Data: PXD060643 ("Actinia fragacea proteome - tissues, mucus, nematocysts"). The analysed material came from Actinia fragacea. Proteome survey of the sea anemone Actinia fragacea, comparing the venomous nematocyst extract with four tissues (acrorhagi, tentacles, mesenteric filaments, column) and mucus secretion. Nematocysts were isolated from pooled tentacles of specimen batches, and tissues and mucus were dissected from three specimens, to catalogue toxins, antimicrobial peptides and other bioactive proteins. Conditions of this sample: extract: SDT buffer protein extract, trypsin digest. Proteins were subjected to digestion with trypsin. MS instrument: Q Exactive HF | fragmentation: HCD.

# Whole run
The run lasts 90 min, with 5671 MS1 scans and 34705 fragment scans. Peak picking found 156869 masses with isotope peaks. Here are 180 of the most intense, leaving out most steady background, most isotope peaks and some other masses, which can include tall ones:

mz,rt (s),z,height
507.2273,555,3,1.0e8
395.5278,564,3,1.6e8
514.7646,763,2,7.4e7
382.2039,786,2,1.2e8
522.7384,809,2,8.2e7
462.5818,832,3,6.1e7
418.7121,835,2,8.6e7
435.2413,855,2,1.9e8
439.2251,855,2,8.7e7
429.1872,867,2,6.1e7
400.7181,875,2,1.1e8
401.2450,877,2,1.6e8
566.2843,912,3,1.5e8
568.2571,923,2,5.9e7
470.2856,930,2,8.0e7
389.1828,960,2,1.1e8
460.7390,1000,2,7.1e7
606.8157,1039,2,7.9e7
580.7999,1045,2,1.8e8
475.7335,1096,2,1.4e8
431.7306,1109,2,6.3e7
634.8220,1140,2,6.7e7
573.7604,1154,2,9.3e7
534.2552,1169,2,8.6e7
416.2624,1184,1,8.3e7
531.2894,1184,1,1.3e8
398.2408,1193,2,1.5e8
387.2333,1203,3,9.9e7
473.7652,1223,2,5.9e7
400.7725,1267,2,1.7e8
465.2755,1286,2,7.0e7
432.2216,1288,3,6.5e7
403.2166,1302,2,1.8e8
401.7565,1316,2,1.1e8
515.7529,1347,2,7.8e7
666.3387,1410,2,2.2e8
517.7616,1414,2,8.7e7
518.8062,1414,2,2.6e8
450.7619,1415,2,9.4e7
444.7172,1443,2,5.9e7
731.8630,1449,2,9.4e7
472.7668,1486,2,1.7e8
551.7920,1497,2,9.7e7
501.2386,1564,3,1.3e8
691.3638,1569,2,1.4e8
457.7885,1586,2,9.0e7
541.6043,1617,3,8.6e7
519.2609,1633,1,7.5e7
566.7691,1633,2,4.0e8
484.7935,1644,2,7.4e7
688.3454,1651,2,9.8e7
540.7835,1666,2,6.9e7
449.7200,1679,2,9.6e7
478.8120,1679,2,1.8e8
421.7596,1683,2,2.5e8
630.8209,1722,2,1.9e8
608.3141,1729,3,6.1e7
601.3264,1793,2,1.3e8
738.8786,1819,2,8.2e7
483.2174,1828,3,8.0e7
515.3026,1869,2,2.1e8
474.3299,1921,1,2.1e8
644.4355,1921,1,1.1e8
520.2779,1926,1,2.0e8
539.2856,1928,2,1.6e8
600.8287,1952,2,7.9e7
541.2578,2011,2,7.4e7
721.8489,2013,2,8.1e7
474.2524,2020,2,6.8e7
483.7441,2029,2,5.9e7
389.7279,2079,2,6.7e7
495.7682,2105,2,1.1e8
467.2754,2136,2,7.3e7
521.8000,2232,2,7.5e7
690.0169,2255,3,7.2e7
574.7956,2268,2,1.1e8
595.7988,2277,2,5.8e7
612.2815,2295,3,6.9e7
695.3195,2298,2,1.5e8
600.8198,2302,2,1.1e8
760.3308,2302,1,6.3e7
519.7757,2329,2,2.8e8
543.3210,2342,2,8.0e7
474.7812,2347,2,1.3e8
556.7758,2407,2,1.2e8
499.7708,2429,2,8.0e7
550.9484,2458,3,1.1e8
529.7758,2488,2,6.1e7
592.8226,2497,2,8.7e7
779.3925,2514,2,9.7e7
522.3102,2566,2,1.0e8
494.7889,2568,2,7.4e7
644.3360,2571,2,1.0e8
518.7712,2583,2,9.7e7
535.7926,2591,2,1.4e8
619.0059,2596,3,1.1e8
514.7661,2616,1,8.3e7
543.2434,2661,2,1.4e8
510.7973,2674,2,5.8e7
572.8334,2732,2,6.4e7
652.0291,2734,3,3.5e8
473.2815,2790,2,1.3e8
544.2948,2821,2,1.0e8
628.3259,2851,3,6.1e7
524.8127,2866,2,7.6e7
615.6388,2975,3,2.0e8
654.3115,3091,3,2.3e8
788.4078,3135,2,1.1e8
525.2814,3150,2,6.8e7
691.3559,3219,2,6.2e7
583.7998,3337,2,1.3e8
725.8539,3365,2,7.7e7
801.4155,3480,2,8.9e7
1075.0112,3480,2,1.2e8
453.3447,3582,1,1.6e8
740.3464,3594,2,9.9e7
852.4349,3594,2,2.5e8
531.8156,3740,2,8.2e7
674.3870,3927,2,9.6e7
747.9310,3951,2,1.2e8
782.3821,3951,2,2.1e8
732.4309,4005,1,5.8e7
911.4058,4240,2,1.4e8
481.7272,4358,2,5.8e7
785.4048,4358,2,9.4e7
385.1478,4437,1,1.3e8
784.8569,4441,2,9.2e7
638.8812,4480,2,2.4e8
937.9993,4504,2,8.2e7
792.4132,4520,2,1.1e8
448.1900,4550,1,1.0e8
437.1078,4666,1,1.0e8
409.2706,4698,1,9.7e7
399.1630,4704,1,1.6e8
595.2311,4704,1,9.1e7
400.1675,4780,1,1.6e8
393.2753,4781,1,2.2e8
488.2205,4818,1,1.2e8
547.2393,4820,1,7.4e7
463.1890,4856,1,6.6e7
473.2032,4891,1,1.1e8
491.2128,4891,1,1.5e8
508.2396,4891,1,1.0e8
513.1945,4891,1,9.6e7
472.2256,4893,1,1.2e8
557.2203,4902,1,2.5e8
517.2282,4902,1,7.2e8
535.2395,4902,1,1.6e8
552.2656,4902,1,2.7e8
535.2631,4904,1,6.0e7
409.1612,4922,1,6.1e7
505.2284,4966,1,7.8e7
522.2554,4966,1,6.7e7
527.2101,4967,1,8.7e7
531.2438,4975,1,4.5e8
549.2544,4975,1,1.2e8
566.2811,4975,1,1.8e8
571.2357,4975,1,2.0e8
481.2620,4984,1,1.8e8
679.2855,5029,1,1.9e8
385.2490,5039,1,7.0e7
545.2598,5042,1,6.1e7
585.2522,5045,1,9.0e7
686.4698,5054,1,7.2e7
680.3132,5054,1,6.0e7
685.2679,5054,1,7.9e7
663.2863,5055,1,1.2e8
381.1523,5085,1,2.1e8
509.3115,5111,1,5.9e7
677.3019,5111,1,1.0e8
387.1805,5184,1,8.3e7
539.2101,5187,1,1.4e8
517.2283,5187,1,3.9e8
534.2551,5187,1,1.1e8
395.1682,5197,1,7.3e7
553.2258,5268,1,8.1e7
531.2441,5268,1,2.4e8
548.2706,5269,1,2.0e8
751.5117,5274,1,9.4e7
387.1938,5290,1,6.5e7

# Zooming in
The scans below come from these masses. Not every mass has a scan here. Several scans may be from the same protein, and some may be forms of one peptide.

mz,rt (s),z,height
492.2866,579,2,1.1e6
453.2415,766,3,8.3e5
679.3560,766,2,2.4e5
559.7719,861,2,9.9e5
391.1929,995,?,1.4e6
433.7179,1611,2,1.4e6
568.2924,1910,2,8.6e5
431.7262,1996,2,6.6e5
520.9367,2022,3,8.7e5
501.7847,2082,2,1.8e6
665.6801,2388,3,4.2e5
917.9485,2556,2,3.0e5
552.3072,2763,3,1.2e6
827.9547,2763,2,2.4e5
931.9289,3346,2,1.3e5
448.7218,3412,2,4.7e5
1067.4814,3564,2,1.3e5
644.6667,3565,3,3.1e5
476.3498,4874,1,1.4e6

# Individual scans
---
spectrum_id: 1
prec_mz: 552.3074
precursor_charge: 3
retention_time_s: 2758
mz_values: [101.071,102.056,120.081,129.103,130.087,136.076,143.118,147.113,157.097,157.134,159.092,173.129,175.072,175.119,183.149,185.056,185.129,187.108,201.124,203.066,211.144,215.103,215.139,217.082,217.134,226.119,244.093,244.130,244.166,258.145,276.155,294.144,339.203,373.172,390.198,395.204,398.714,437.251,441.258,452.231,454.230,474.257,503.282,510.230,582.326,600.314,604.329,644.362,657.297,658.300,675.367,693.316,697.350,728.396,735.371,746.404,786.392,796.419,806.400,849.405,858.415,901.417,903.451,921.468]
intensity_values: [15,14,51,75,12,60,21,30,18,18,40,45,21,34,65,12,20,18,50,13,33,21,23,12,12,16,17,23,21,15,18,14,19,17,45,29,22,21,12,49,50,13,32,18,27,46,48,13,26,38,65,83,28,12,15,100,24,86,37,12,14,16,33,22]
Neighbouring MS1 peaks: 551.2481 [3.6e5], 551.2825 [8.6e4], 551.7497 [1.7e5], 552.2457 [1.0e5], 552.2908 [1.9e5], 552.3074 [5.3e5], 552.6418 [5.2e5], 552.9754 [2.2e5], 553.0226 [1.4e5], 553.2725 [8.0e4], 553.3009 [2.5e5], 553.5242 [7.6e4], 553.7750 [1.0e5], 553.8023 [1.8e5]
Possible identities:
- VDKPIQDIAATLNEK, high
From: Nesprin-1-like (LOC116308019, A0A6P8J3K3, Actinia tenebrosa)
Peak labels: 101.071 -> imm Q, 102.056 -> imm E, 129.103 -> y(1)-H2O, 130.087 -> y(1)-NH3, 147.113 -> y(1), 187.108 -> a(2), 215.103 -> b(2), 226.119 -> internal-AAT-H2O, 244.130 -> internal-AAT, 258.145 -> y(2)-H2O, 276.155 -> y(2), 339.203 -> internal-PIQ, 373.172 -> y(3)-NH3, 390.198 -> y(3), 398.714 -> b(7)++, 454.230 -> internal-PIQD, 503.282 -> y(4), 604.329 -> y(5), 675.367 -> y(6), 728.396 -> y(7)-H2O, 746.404 -> y(7), 796.419 -> b(7)

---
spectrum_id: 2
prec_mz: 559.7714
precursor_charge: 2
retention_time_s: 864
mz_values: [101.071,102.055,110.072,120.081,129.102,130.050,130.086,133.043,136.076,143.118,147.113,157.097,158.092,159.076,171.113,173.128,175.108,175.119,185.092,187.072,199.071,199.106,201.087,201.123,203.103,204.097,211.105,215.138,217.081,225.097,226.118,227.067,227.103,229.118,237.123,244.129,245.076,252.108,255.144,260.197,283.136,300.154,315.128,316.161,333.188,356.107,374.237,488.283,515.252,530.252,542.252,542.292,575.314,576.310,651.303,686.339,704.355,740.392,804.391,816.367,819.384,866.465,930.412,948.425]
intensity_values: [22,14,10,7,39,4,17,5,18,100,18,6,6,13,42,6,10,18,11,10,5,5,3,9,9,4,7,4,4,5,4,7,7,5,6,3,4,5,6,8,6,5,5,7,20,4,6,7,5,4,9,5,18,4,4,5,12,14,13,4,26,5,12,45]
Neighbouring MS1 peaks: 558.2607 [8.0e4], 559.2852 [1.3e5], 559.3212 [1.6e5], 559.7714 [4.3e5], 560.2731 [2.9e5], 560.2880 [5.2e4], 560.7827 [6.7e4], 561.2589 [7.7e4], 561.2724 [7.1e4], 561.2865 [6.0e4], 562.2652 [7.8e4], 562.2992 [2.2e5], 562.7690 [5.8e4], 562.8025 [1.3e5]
Possible identities:
- AVEDESNNLK, high
From: Nesprin-1-like (LOC116308019, A0A6P8J3K3, Actinia tenebrosa)
Peak labels: 102.055 -> imm E, 129.102 -> y(1)-H2O, 130.086 -> y(1)-NH3, 143.118 -> a(2), 147.113 -> y(1), 171.113 -> b(2), 199.071 -> internal-ES-H2O, 201.123 -> internal-VE-CO, 217.081 -> internal-ES, 227.067 -> internal-ED-H2O, 229.118 -> internal-VE, 245.076 -> internal-ED, 260.197 -> y(2), 300.154 -> b(3), 374.237 -> y(3), 488.283 -> y(4), 515.252 -> y(9)-H2O++, 575.314 -> y(5), 686.339 -> y(6)-H2O, 704.355 -> y(6), 819.384 -> y(7), 930.412 -> y(8)-H2O, 948.425 -> y(8)

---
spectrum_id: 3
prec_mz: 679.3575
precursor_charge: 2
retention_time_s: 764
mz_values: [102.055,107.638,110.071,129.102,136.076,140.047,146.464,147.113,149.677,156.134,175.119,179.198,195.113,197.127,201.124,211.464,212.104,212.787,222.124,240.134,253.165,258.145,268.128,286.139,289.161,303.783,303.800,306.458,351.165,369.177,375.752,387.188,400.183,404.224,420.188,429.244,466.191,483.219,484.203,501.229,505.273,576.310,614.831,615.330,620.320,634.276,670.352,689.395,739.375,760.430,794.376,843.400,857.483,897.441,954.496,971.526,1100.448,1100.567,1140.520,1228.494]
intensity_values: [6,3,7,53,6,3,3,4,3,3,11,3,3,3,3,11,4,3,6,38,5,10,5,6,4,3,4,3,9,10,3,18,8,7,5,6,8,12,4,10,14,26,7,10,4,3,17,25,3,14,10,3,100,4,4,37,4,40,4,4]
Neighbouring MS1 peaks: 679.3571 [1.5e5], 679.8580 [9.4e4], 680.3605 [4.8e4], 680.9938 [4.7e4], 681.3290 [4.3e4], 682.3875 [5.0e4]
Possible identities:
- EKENPALATTQR, high
From: Nesprin-1-like (LOC116308019, A0A6P8J3K3, Actinia tenebrosa)
Peak labels: 102.055 -> a(1), 175.119 -> y(1), 212.104 -> internal-NP, 240.134 -> b(2)-H2O, 258.145 -> b(2), 369.177 -> b(3)-H2O, 387.188 -> b(3), 404.224 -> y(3), 429.244 -> y(8)++, 483.219 -> b(4)-H2O, 484.203 -> b(4)-NH3, 501.229 -> b(4), 505.273 -> y(4), 576.310 -> y(5), 614.831 -> y(11)++, 615.330 -> y(11)++ M+1, 670.352 -> precursor-H2O++, 689.395 -> y(6), 760.430 -> y(7), 857.483 -> y(8), 954.496 -> b(9), 971.526 -> y(9), 1100.567 -> y(10)

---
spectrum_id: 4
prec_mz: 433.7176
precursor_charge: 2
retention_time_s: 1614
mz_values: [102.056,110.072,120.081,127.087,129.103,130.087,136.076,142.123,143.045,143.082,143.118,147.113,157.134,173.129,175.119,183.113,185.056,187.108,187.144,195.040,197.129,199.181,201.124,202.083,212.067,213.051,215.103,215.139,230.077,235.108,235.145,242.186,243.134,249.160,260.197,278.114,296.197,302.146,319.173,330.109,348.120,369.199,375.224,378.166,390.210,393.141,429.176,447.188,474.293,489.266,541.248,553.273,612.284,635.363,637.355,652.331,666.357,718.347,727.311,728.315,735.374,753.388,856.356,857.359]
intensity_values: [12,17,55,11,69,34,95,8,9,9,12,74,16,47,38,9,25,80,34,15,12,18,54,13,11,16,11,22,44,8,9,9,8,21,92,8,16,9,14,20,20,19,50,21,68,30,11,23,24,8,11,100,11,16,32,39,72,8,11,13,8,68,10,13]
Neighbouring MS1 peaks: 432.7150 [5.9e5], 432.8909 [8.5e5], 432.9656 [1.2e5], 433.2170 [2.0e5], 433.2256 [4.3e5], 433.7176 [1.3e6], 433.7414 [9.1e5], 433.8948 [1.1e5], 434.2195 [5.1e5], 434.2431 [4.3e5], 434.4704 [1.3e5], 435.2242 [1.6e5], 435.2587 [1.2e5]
Possible identities:
- DVYNDLK, medium
From: Nesprin-1-like (LOC116308019, A0A6P8J3K3, Actinia tenebrosa), if the peptide is right
Peak labels: 129.103 -> y(1)-H2O, 130.087 -> y(1)-NH3, 136.076 -> imm Y, 147.113 -> y(1), 187.108 -> a(2), 215.103 -> b(2), 242.186 -> y(2)-H2O, 260.197 -> y(2), 375.224 -> y(3), 378.166 -> b(3), 393.141 -> internal-YND, 489.266 -> y(4), 652.331 -> y(5)

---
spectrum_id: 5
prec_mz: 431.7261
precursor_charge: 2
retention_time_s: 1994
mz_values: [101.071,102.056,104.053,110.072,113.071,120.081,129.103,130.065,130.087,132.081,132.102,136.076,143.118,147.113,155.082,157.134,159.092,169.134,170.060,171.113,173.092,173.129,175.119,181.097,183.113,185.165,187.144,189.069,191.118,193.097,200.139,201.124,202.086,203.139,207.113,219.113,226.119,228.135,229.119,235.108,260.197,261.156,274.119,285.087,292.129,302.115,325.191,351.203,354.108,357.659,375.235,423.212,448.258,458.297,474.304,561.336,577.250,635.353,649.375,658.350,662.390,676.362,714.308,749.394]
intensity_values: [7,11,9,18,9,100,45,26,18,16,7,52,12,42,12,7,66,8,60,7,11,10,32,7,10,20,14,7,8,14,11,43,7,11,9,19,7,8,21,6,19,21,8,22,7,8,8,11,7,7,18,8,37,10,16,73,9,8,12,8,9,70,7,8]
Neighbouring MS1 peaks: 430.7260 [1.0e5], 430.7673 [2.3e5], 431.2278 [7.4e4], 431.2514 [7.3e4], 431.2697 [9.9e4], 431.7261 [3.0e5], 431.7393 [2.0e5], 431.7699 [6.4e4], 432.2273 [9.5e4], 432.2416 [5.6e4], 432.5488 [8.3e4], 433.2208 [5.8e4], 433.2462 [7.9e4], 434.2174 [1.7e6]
Possible identities:
- WDSVSLR, high
From: Nesprin-1-like (LOC116308019, A0A6P8J3K3, Actinia tenebrosa)
Peak labels: 159.092 -> imm W, 175.119 -> y(1), 274.119 -> a(2), 302.115 -> b(2), 375.235 -> y(3), 423.212 -> precursor-NH3++, 474.304 -> y(4), 561.336 -> y(5), 658.350 -> y(6)-H2O, 676.362 -> y(6)

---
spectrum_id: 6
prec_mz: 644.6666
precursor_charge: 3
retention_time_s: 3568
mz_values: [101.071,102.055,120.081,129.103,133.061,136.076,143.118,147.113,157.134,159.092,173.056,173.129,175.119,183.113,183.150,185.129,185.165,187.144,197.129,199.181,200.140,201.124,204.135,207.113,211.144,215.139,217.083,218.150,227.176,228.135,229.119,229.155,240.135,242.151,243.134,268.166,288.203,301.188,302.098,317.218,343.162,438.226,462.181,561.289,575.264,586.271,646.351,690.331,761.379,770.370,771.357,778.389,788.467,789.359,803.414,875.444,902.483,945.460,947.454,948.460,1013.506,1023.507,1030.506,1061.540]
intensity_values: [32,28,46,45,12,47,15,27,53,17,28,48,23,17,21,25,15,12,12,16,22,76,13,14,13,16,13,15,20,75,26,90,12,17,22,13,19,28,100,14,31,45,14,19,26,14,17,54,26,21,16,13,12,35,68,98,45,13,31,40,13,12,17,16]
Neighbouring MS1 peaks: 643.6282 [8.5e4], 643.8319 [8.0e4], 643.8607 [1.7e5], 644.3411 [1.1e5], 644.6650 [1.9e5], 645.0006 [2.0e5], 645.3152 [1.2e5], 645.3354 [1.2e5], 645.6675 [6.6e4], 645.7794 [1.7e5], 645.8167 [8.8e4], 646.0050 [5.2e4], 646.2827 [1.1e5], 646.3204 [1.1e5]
Possible identities:
- EKDVTTDLQVIEDEVAK, high
From: Nesprin-1-like (LOC116308019, A0A6P8J3K3, Actinia tenebrosa)
Peak labels: 101.071 -> imm Q, 102.055 -> a(1), 129.103 -> y(1)-H2O, 147.113 -> y(1), 200.140 -> y(2)-H2O, 201.124 -> y(2)-NH3, 218.150 -> y(2), 240.135 -> b(2)-H2O, 317.218 -> y(3), 561.289 -> y(5), 690.331 -> y(6), 771.357 -> b(7)-H2O, 789.359 -> b(7), 803.414 -> y(7), 902.483 -> y(8), 1013.506 -> y(9)-NH3, 1030.506 -> b(9)

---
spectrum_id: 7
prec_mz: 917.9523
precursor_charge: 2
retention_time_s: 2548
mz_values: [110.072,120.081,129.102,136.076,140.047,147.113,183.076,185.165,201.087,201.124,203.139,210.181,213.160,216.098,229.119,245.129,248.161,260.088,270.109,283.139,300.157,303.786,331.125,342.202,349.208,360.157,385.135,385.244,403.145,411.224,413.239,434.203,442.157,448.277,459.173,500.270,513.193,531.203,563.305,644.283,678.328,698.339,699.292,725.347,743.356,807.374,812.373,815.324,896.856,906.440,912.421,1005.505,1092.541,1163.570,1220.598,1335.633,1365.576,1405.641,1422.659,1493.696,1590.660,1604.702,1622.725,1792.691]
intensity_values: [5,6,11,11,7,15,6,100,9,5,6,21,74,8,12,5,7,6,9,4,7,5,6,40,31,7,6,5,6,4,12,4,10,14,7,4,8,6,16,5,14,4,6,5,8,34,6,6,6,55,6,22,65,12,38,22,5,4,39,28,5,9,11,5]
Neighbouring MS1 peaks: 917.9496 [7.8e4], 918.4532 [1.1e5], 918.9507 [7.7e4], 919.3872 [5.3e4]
Possible identities:
- LVEASDGASVVEDDVTTK, high
From: Nesprin-1-like (LOC116308019, A0A6P8J3K3, Actinia tenebrosa)
Peak labels: 129.102 -> y(1)-H2O, 147.113 -> y(1), 183.076 -> internal-EA-H2O, 185.165 -> a(2), 201.087 -> internal-EA, 201.124 -> internal-VT, 213.160 -> b(2), 216.098 -> internal-GAS, 229.119 -> internal-VE, 248.161 -> y(2), 260.088 -> internal-SDG, 300.157 -> internal-VEA, 331.125 -> internal-ASDG, 342.202 -> b(3), 349.208 -> y(3), 385.244 -> a(4), 403.145 -> internal-EASD, 413.239 -> b(4), 448.277 -> y(4), 459.173 -> internal-VEDD, 500.270 -> b(5), 563.305 -> y(5), 678.328 -> y(6), 725.347 -> b(8)-H2O, 743.356 -> b(8), 807.374 -> y(7), 812.373 -> b(9)-H2O, 906.440 -> y(8), 1005.505 -> y(9), 1092.541 -> y(10), 1163.570 -> y(11), 1220.598 -> y(12), 1335.633 -> y(13), 1405.641 -> y(14)-NH3, 1422.659 -> y(14), 1493.696 -> y(15), 1622.725 -> y(16)

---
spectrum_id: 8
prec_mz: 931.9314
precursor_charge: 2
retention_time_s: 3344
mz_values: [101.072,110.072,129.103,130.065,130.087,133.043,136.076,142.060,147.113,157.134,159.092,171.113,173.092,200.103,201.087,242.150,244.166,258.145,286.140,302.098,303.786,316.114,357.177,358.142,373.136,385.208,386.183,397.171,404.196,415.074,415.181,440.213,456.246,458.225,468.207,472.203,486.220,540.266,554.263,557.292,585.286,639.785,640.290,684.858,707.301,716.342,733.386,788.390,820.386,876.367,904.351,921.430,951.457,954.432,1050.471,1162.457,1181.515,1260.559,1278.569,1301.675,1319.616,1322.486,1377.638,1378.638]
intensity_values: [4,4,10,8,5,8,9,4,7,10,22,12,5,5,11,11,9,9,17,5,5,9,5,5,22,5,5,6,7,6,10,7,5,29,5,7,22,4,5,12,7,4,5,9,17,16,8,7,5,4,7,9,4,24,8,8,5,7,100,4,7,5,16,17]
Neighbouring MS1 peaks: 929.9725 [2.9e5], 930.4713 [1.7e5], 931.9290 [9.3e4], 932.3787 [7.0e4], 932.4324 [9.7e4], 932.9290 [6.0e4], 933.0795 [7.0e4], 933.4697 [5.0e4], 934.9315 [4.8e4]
Possible identities:
- AEDGIVPMETVGC[+71.0371]DVEK, medium
From: Nesprin-1-like (LOC116308019, A0A6P8J3K3, Actinia tenebrosa), if the peptide is right
Peak labels: 129.103 -> y(1)-H2O, 130.087 -> y(1)-NH3, 147.113 -> y(1), 173.092 -> a(2), 201.087 -> b(2), 258.145 -> y(2)-H2O, 286.140 -> internal-DGI, 302.098 -> internal-EDG, 316.114 -> b(3), 358.142 -> internal-PME, 373.136 -> b(4), 385.208 -> internal-DGIV, 415.181 -> internal-EDGI, 458.225 -> a(5), 468.207 -> b(5)-H2O, 486.220 -> b(5), 557.292 -> a(6), 585.286 -> b(6), 639.785 -> y(11)++, 640.290 -> y(11)++ M+1, 820.386 -> y(7), 921.430 -> y(8), 1050.471 -> y(9), 1181.515 -> y(10), 1260.559 -> y(11)-H2O, 1278.569 -> y(11), 1377.638 -> y(12), 1378.638 -> y(12) M+1

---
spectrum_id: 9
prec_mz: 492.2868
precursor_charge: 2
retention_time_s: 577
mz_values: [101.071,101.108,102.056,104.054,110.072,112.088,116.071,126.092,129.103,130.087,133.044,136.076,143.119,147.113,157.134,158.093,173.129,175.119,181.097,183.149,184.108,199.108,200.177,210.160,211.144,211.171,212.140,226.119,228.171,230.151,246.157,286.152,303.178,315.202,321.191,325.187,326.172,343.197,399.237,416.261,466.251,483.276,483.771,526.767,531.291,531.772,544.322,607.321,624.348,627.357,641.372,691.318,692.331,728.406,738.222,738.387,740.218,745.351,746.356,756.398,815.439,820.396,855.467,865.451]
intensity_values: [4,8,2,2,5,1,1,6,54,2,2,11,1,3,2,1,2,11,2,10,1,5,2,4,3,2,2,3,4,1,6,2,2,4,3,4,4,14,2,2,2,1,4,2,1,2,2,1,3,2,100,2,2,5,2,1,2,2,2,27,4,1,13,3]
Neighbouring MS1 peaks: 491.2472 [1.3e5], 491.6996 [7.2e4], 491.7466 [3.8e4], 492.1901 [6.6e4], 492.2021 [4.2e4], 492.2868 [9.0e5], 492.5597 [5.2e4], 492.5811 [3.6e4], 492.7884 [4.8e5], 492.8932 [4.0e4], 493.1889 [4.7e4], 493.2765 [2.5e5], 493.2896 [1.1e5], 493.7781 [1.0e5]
Possible identities:
- KVDPQLQR, high
From: Nesprin-1-like (LOC116308019, A0A6P8J3K3, Actinia tenebrosa)
Peak labels: 101.071 -> imm Q, 101.108 -> a(1), 112.088 -> imm R-NH3, 158.093 -> y(1)-NH3, 175.119 -> y(1), 200.177 -> a(2), 210.160 -> b(2)-H2O, 211.144 -> b(2)-NH3, 226.119 -> internal-PQ, 228.171 -> b(2), 286.152 -> y(2)-NH3, 303.178 -> y(2), 315.202 -> a(3), 321.191 -> y(5)++, 325.187 -> b(3)-H2O, 326.172 -> b(3)-NH3, 343.197 -> b(3), 399.237 -> y(3)-NH3, 416.261 -> y(3), 483.276 -> precursor-H2O++, 483.771 -> precursor-NH3++, 544.322 -> y(4), 624.348 -> y(5)-NH3, 641.372 -> y(5), 738.387 -> y(6)-H2O, 756.398 -> y(6), 855.467 -> y(7)

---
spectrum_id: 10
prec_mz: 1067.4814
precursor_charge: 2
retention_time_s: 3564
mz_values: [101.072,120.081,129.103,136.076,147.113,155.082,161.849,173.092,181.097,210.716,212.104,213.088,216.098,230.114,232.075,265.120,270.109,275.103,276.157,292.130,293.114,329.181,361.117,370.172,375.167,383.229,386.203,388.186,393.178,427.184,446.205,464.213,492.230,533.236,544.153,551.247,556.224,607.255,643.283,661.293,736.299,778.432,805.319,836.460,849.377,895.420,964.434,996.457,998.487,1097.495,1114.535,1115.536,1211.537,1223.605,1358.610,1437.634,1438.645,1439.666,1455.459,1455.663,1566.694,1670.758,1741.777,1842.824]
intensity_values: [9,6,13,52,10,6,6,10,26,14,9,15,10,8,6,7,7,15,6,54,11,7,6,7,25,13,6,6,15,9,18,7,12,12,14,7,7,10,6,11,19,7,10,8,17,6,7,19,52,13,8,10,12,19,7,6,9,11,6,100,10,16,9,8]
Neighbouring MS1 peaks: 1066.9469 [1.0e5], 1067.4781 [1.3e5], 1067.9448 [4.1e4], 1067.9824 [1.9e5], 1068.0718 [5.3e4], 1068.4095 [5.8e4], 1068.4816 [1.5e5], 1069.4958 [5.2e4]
Possible identities:
- YQTASQPFNTFLEDSEEK, fairly high
From: Nesprin-1-like (LOC116308019, A0A6P8J3K3, Actinia tenebrosa)
Peak labels: 101.072 -> imm Q, 120.081 -> imm F, 129.103 -> y(1)-H2O, 136.076 -> imm Y, 147.113 -> y(1), 155.082 -> internal-TA-H2O, 173.092 -> internal-TA, 212.104 -> internal-QT-H2O, 216.098 -> internal-SQ, 230.114 -> internal-QT, 275.103 -> b(2)-NH3, 276.157 -> y(2), 292.130 -> b(2), 375.167 -> b(3)-H2O, 388.186 -> internal-QTAS, 393.178 -> b(3), 446.205 -> b(4)-H2O, 464.213 -> b(4), 492.230 -> y(4), 533.236 -> b(5)-H2O, 551.247 -> b(5), 607.255 -> y(5), 661.293 -> b(6)-H2O, 736.299 -> y(6), 849.377 -> y(7), 996.457 -> y(8), 1097.495 -> y(9), 1211.537 -> y(10), 1358.610 -> y(11), 1437.634 -> y(12)-H2O, 1438.645 -> y(12)-NH3, 1455.663 -> y(12), 1566.694 -> y(13)-NH3, 1670.758 -> y(14), 1741.777 -> y(15), 1842.824 -> y(16)

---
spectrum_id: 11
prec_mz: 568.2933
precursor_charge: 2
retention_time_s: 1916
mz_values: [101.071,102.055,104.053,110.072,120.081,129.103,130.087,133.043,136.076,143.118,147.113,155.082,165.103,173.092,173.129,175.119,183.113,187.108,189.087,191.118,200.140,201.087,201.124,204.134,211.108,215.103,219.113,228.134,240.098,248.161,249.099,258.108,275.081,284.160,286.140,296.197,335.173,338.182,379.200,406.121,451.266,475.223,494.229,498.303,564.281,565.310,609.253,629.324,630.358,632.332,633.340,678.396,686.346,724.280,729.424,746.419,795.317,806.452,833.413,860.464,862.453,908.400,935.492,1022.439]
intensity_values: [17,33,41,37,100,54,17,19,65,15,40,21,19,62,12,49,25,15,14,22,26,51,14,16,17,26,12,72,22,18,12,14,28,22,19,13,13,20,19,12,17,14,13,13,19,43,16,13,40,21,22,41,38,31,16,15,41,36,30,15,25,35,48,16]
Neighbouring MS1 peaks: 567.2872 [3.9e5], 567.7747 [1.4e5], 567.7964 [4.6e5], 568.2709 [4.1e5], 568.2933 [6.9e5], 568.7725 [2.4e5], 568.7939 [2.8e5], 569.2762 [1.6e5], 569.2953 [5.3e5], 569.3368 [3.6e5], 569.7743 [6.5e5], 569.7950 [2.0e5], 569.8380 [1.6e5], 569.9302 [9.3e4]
Possible identities:
- AEEQLNLYR, high
From: Nesprin-1-like (LOC116308019, A0A6P8J3K3, Actinia tenebrosa)
Peak labels: 101.071 -> imm Q, 102.055 -> imm E, 136.076 -> imm Y, 173.092 -> a(2), 175.119 -> y(1), 201.087 -> b(2), 338.182 -> y(2), 451.266 -> y(3), 565.310 -> y(4), 678.396 -> y(5), 806.452 -> y(6), 935.492 -> y(7)

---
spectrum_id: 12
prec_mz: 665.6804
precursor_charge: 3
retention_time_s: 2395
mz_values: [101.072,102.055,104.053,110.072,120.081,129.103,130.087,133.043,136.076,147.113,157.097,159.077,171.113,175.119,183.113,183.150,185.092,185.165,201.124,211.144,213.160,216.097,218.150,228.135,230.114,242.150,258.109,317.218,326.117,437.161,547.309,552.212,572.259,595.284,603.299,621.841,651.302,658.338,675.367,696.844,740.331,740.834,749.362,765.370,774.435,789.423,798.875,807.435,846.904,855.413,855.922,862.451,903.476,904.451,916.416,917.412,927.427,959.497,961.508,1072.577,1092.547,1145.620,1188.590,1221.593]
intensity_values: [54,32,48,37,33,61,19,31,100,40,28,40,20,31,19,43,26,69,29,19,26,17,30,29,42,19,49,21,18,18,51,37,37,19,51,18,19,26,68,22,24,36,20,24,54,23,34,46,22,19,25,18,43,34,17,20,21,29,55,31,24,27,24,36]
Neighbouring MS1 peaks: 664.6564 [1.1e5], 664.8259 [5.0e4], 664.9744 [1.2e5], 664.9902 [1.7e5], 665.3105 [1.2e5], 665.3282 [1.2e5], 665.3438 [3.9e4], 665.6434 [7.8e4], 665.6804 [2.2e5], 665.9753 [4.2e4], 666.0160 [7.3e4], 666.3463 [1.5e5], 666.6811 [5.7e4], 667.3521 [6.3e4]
Possible identities:
- VINIHTEPGMEVQTEVAK, high
From: Nesprin-1-like (LOC116308019, A0A6P8J3K3, Actinia tenebrosa)
Peak labels: 101.072 -> imm Q, 102.055 -> imm E, 104.053 -> imm M, 110.072 -> imm H, 129.103 -> y(1)-H2O, 130.087 -> y(1)-NH3, 147.113 -> y(1), 185.165 -> a(2), 201.124 -> y(2)-NH3, 213.160 -> b(2), 218.150 -> y(2), 317.218 -> y(3), 547.309 -> y(5), 658.338 -> y(6)-NH3, 675.367 -> y(6), 774.435 -> y(7), 789.423 -> b(7)-H2O, 807.435 -> b(7), 903.476 -> y(8), 961.508 -> b(9), 1092.547 -> b(10), 1188.590 -> y(11), 1221.593 -> b(11)

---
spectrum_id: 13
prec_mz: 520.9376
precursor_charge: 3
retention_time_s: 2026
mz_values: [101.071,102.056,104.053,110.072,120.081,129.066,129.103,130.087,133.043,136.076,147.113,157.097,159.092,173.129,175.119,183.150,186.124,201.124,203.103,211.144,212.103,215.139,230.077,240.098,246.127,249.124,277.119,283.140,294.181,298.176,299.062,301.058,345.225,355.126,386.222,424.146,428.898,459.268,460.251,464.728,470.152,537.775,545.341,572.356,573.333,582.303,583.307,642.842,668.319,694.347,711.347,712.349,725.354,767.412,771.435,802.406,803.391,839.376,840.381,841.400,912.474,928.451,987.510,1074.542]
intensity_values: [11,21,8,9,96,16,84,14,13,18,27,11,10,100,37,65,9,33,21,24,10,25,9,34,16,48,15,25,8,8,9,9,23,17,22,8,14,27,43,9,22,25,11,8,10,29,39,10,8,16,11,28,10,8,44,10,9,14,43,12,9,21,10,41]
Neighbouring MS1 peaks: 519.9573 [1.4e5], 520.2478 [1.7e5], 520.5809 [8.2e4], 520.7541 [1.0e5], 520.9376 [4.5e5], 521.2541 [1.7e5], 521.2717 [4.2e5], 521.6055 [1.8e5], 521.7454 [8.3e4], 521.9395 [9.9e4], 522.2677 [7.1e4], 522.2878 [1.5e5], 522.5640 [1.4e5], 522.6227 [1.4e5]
Possible identities:
- FEPISSEPEELKR, high
From: Nesprin-1-like (LOC116308019, A0A6P8J3K3, Actinia tenebrosa)
Peak labels: 102.056 -> imm E, 120.081 -> imm F, 175.119 -> y(1), 249.124 -> a(2), 277.119 -> b(2), 298.176 -> internal-PIS, 386.222 -> y(6)++, 428.898 -> y(11)+++, 537.775 -> y(9)++, 545.341 -> y(4), 642.842 -> y(11)++, 771.435 -> y(6), 987.510 -> y(8), 1074.542 -> y(9)

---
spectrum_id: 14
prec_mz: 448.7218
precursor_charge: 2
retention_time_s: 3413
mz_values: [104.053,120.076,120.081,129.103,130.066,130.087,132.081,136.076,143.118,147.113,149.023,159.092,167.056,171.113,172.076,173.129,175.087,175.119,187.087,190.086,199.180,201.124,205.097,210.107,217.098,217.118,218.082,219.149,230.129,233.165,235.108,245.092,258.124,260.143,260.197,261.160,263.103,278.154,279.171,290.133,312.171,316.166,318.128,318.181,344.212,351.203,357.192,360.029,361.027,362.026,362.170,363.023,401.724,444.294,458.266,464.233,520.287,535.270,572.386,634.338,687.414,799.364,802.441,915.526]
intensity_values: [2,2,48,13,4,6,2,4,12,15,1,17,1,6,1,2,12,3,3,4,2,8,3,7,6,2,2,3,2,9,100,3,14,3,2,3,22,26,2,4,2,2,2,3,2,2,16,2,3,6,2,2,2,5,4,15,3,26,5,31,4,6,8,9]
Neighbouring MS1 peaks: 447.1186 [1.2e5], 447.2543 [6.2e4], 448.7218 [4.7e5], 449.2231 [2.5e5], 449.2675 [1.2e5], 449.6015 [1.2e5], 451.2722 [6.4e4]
Possible identities:
- DFVAWMK, high
From: Nesprin-1-like (LOC116308019, A0A6P8J3K3, Actinia tenebrosa)
Peak labels: 104.053 -> imm M, 120.081 -> imm F, 129.103 -> y(1)-H2O, 130.087 -> y(1)-NH3, 147.113 -> y(1), 159.092 -> imm W, 230.129 -> internal-AW-CO, 235.108 -> a(2), 245.092 -> b(2)-H2O, 258.124 -> internal-AW, 260.143 -> y(2)-H2O, 263.103 -> b(2), 278.154 -> y(2), 290.133 -> internal-WM-CO, 318.128 -> internal-WM, 357.192 -> internal-VAW, 362.170 -> b(3), 464.233 -> y(3), 535.270 -> y(4), 634.338 -> y(5)
Further peaks fit a co-eluting peptide: GLFIIDDKGVLR, charge 3, m/z 449.27; its peaks: 171.113 -> b(2), 175.119 -> y(1), 318.181 -> b(3), 444.294 -> y(4), 572.386 -> y(5), 687.414 -> y(6), 802.441 -> y(7), 915.526 -> y(8)

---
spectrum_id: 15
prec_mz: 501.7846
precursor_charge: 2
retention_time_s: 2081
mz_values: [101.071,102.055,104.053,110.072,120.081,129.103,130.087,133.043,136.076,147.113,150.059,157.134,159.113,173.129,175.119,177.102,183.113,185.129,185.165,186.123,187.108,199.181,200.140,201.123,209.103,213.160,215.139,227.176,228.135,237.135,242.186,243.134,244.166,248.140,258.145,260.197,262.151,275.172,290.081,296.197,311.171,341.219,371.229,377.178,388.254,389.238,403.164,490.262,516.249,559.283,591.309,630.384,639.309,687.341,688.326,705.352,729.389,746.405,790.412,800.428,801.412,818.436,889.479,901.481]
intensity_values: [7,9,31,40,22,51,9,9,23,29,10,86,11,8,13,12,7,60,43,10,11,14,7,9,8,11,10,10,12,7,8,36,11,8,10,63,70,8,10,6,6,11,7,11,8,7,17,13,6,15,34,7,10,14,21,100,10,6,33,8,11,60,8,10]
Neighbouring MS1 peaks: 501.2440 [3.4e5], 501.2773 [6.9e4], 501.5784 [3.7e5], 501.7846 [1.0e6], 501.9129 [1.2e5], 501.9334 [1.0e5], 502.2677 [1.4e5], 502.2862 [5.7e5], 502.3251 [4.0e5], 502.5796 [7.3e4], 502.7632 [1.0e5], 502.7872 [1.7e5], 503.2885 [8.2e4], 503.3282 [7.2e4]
Possible identities:
- ALINTLDSR, high
From: Nesprin-1-like (LOC116308019, A0A6P8J3K3, Actinia tenebrosa)
Peak labels: 157.134 -> a(2), 175.119 -> y(1), 185.129 -> b(2), 262.151 -> y(2), 341.219 -> internal-LIN, 377.178 -> y(3), 490.262 -> y(4), 591.309 -> y(5), 687.341 -> y(6)-H2O, 688.326 -> y(6)-NH3, 705.352 -> y(6), 800.428 -> y(7)-H2O, 801.412 -> y(7)-NH3, 818.436 -> y(7)

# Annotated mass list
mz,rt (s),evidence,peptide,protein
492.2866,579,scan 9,KVDPQLQR,Nesprin-1-like (A0A6P8J3K3)
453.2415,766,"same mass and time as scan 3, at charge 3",EKENPALATTQR,Nesprin-1-like (A0A6P8J3K3)
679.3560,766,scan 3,EKENPALATTQR,Nesprin-1-like (A0A6P8J3K3)
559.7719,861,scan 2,AVEDESNNLK,Nesprin-1-like (A0A6P8J3K3)
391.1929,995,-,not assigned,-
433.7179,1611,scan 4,DVYNDLK (uncertain),"Nesprin-1-like (A0A6P8J3K3), if the peptide is right"
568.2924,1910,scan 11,AEEQLNLYR,Nesprin-1-like (A0A6P8J3K3)
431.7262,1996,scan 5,WDSVSLR,Nesprin-1-like (A0A6P8J3K3)
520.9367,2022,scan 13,FEPISSEPEELKR,Nesprin-1-like (A0A6P8J3K3)
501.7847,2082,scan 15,ALINTLDSR,Nesprin-1-like (A0A6P8J3K3)
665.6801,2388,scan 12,VINIHTEPGMEVQTEVAK,Nesprin-1-like (A0A6P8J3K3)
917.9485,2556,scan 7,LVEASDGASVVEDDVTTK,Nesprin-1-like (A0A6P8J3K3)
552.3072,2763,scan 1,VDKPIQDIAATLNEK,Nesprin-1-like (A0A6P8J3K3)
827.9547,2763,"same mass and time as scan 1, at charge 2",VDKPIQDIAATLNEK,Nesprin-1-like (A0A6P8J3K3)
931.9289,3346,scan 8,AEDGIVPMETVGC[+71.0371]DVEK (uncertain),"Nesprin-1-like (A0A6P8J3K3), if the peptide is right"
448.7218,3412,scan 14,DFVAWMK,Nesprin-1-like (A0A6P8J3K3)
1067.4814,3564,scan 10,YQTASQPFNTFLEDSEEK,Nesprin-1-like (A0A6P8J3K3)
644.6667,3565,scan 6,EKDVTTDLQVIEDEVAK,Nesprin-1-like (A0A6P8J3K3)
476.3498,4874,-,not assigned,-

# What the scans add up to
- Scans 1, 2, 3, 5, 6, 7, 9, 10, 11, 12, 13, 14 and 15: 13 peptides of Nesprin-1-like (LOC116308019, A0A6P8J3K3, Actinia tenebrosa). These scans cover residues 1148-1155, 1379-1390, 5290-5302, 5331-5348, 5490-5507, 5534-5543, 6254-6262, 6319-6336, 6448-6462, 6654-6670, 6922-6928, 7549-7555 and 7613-7621 of its 13081 residues. Scans 4 and 8 may belong here too.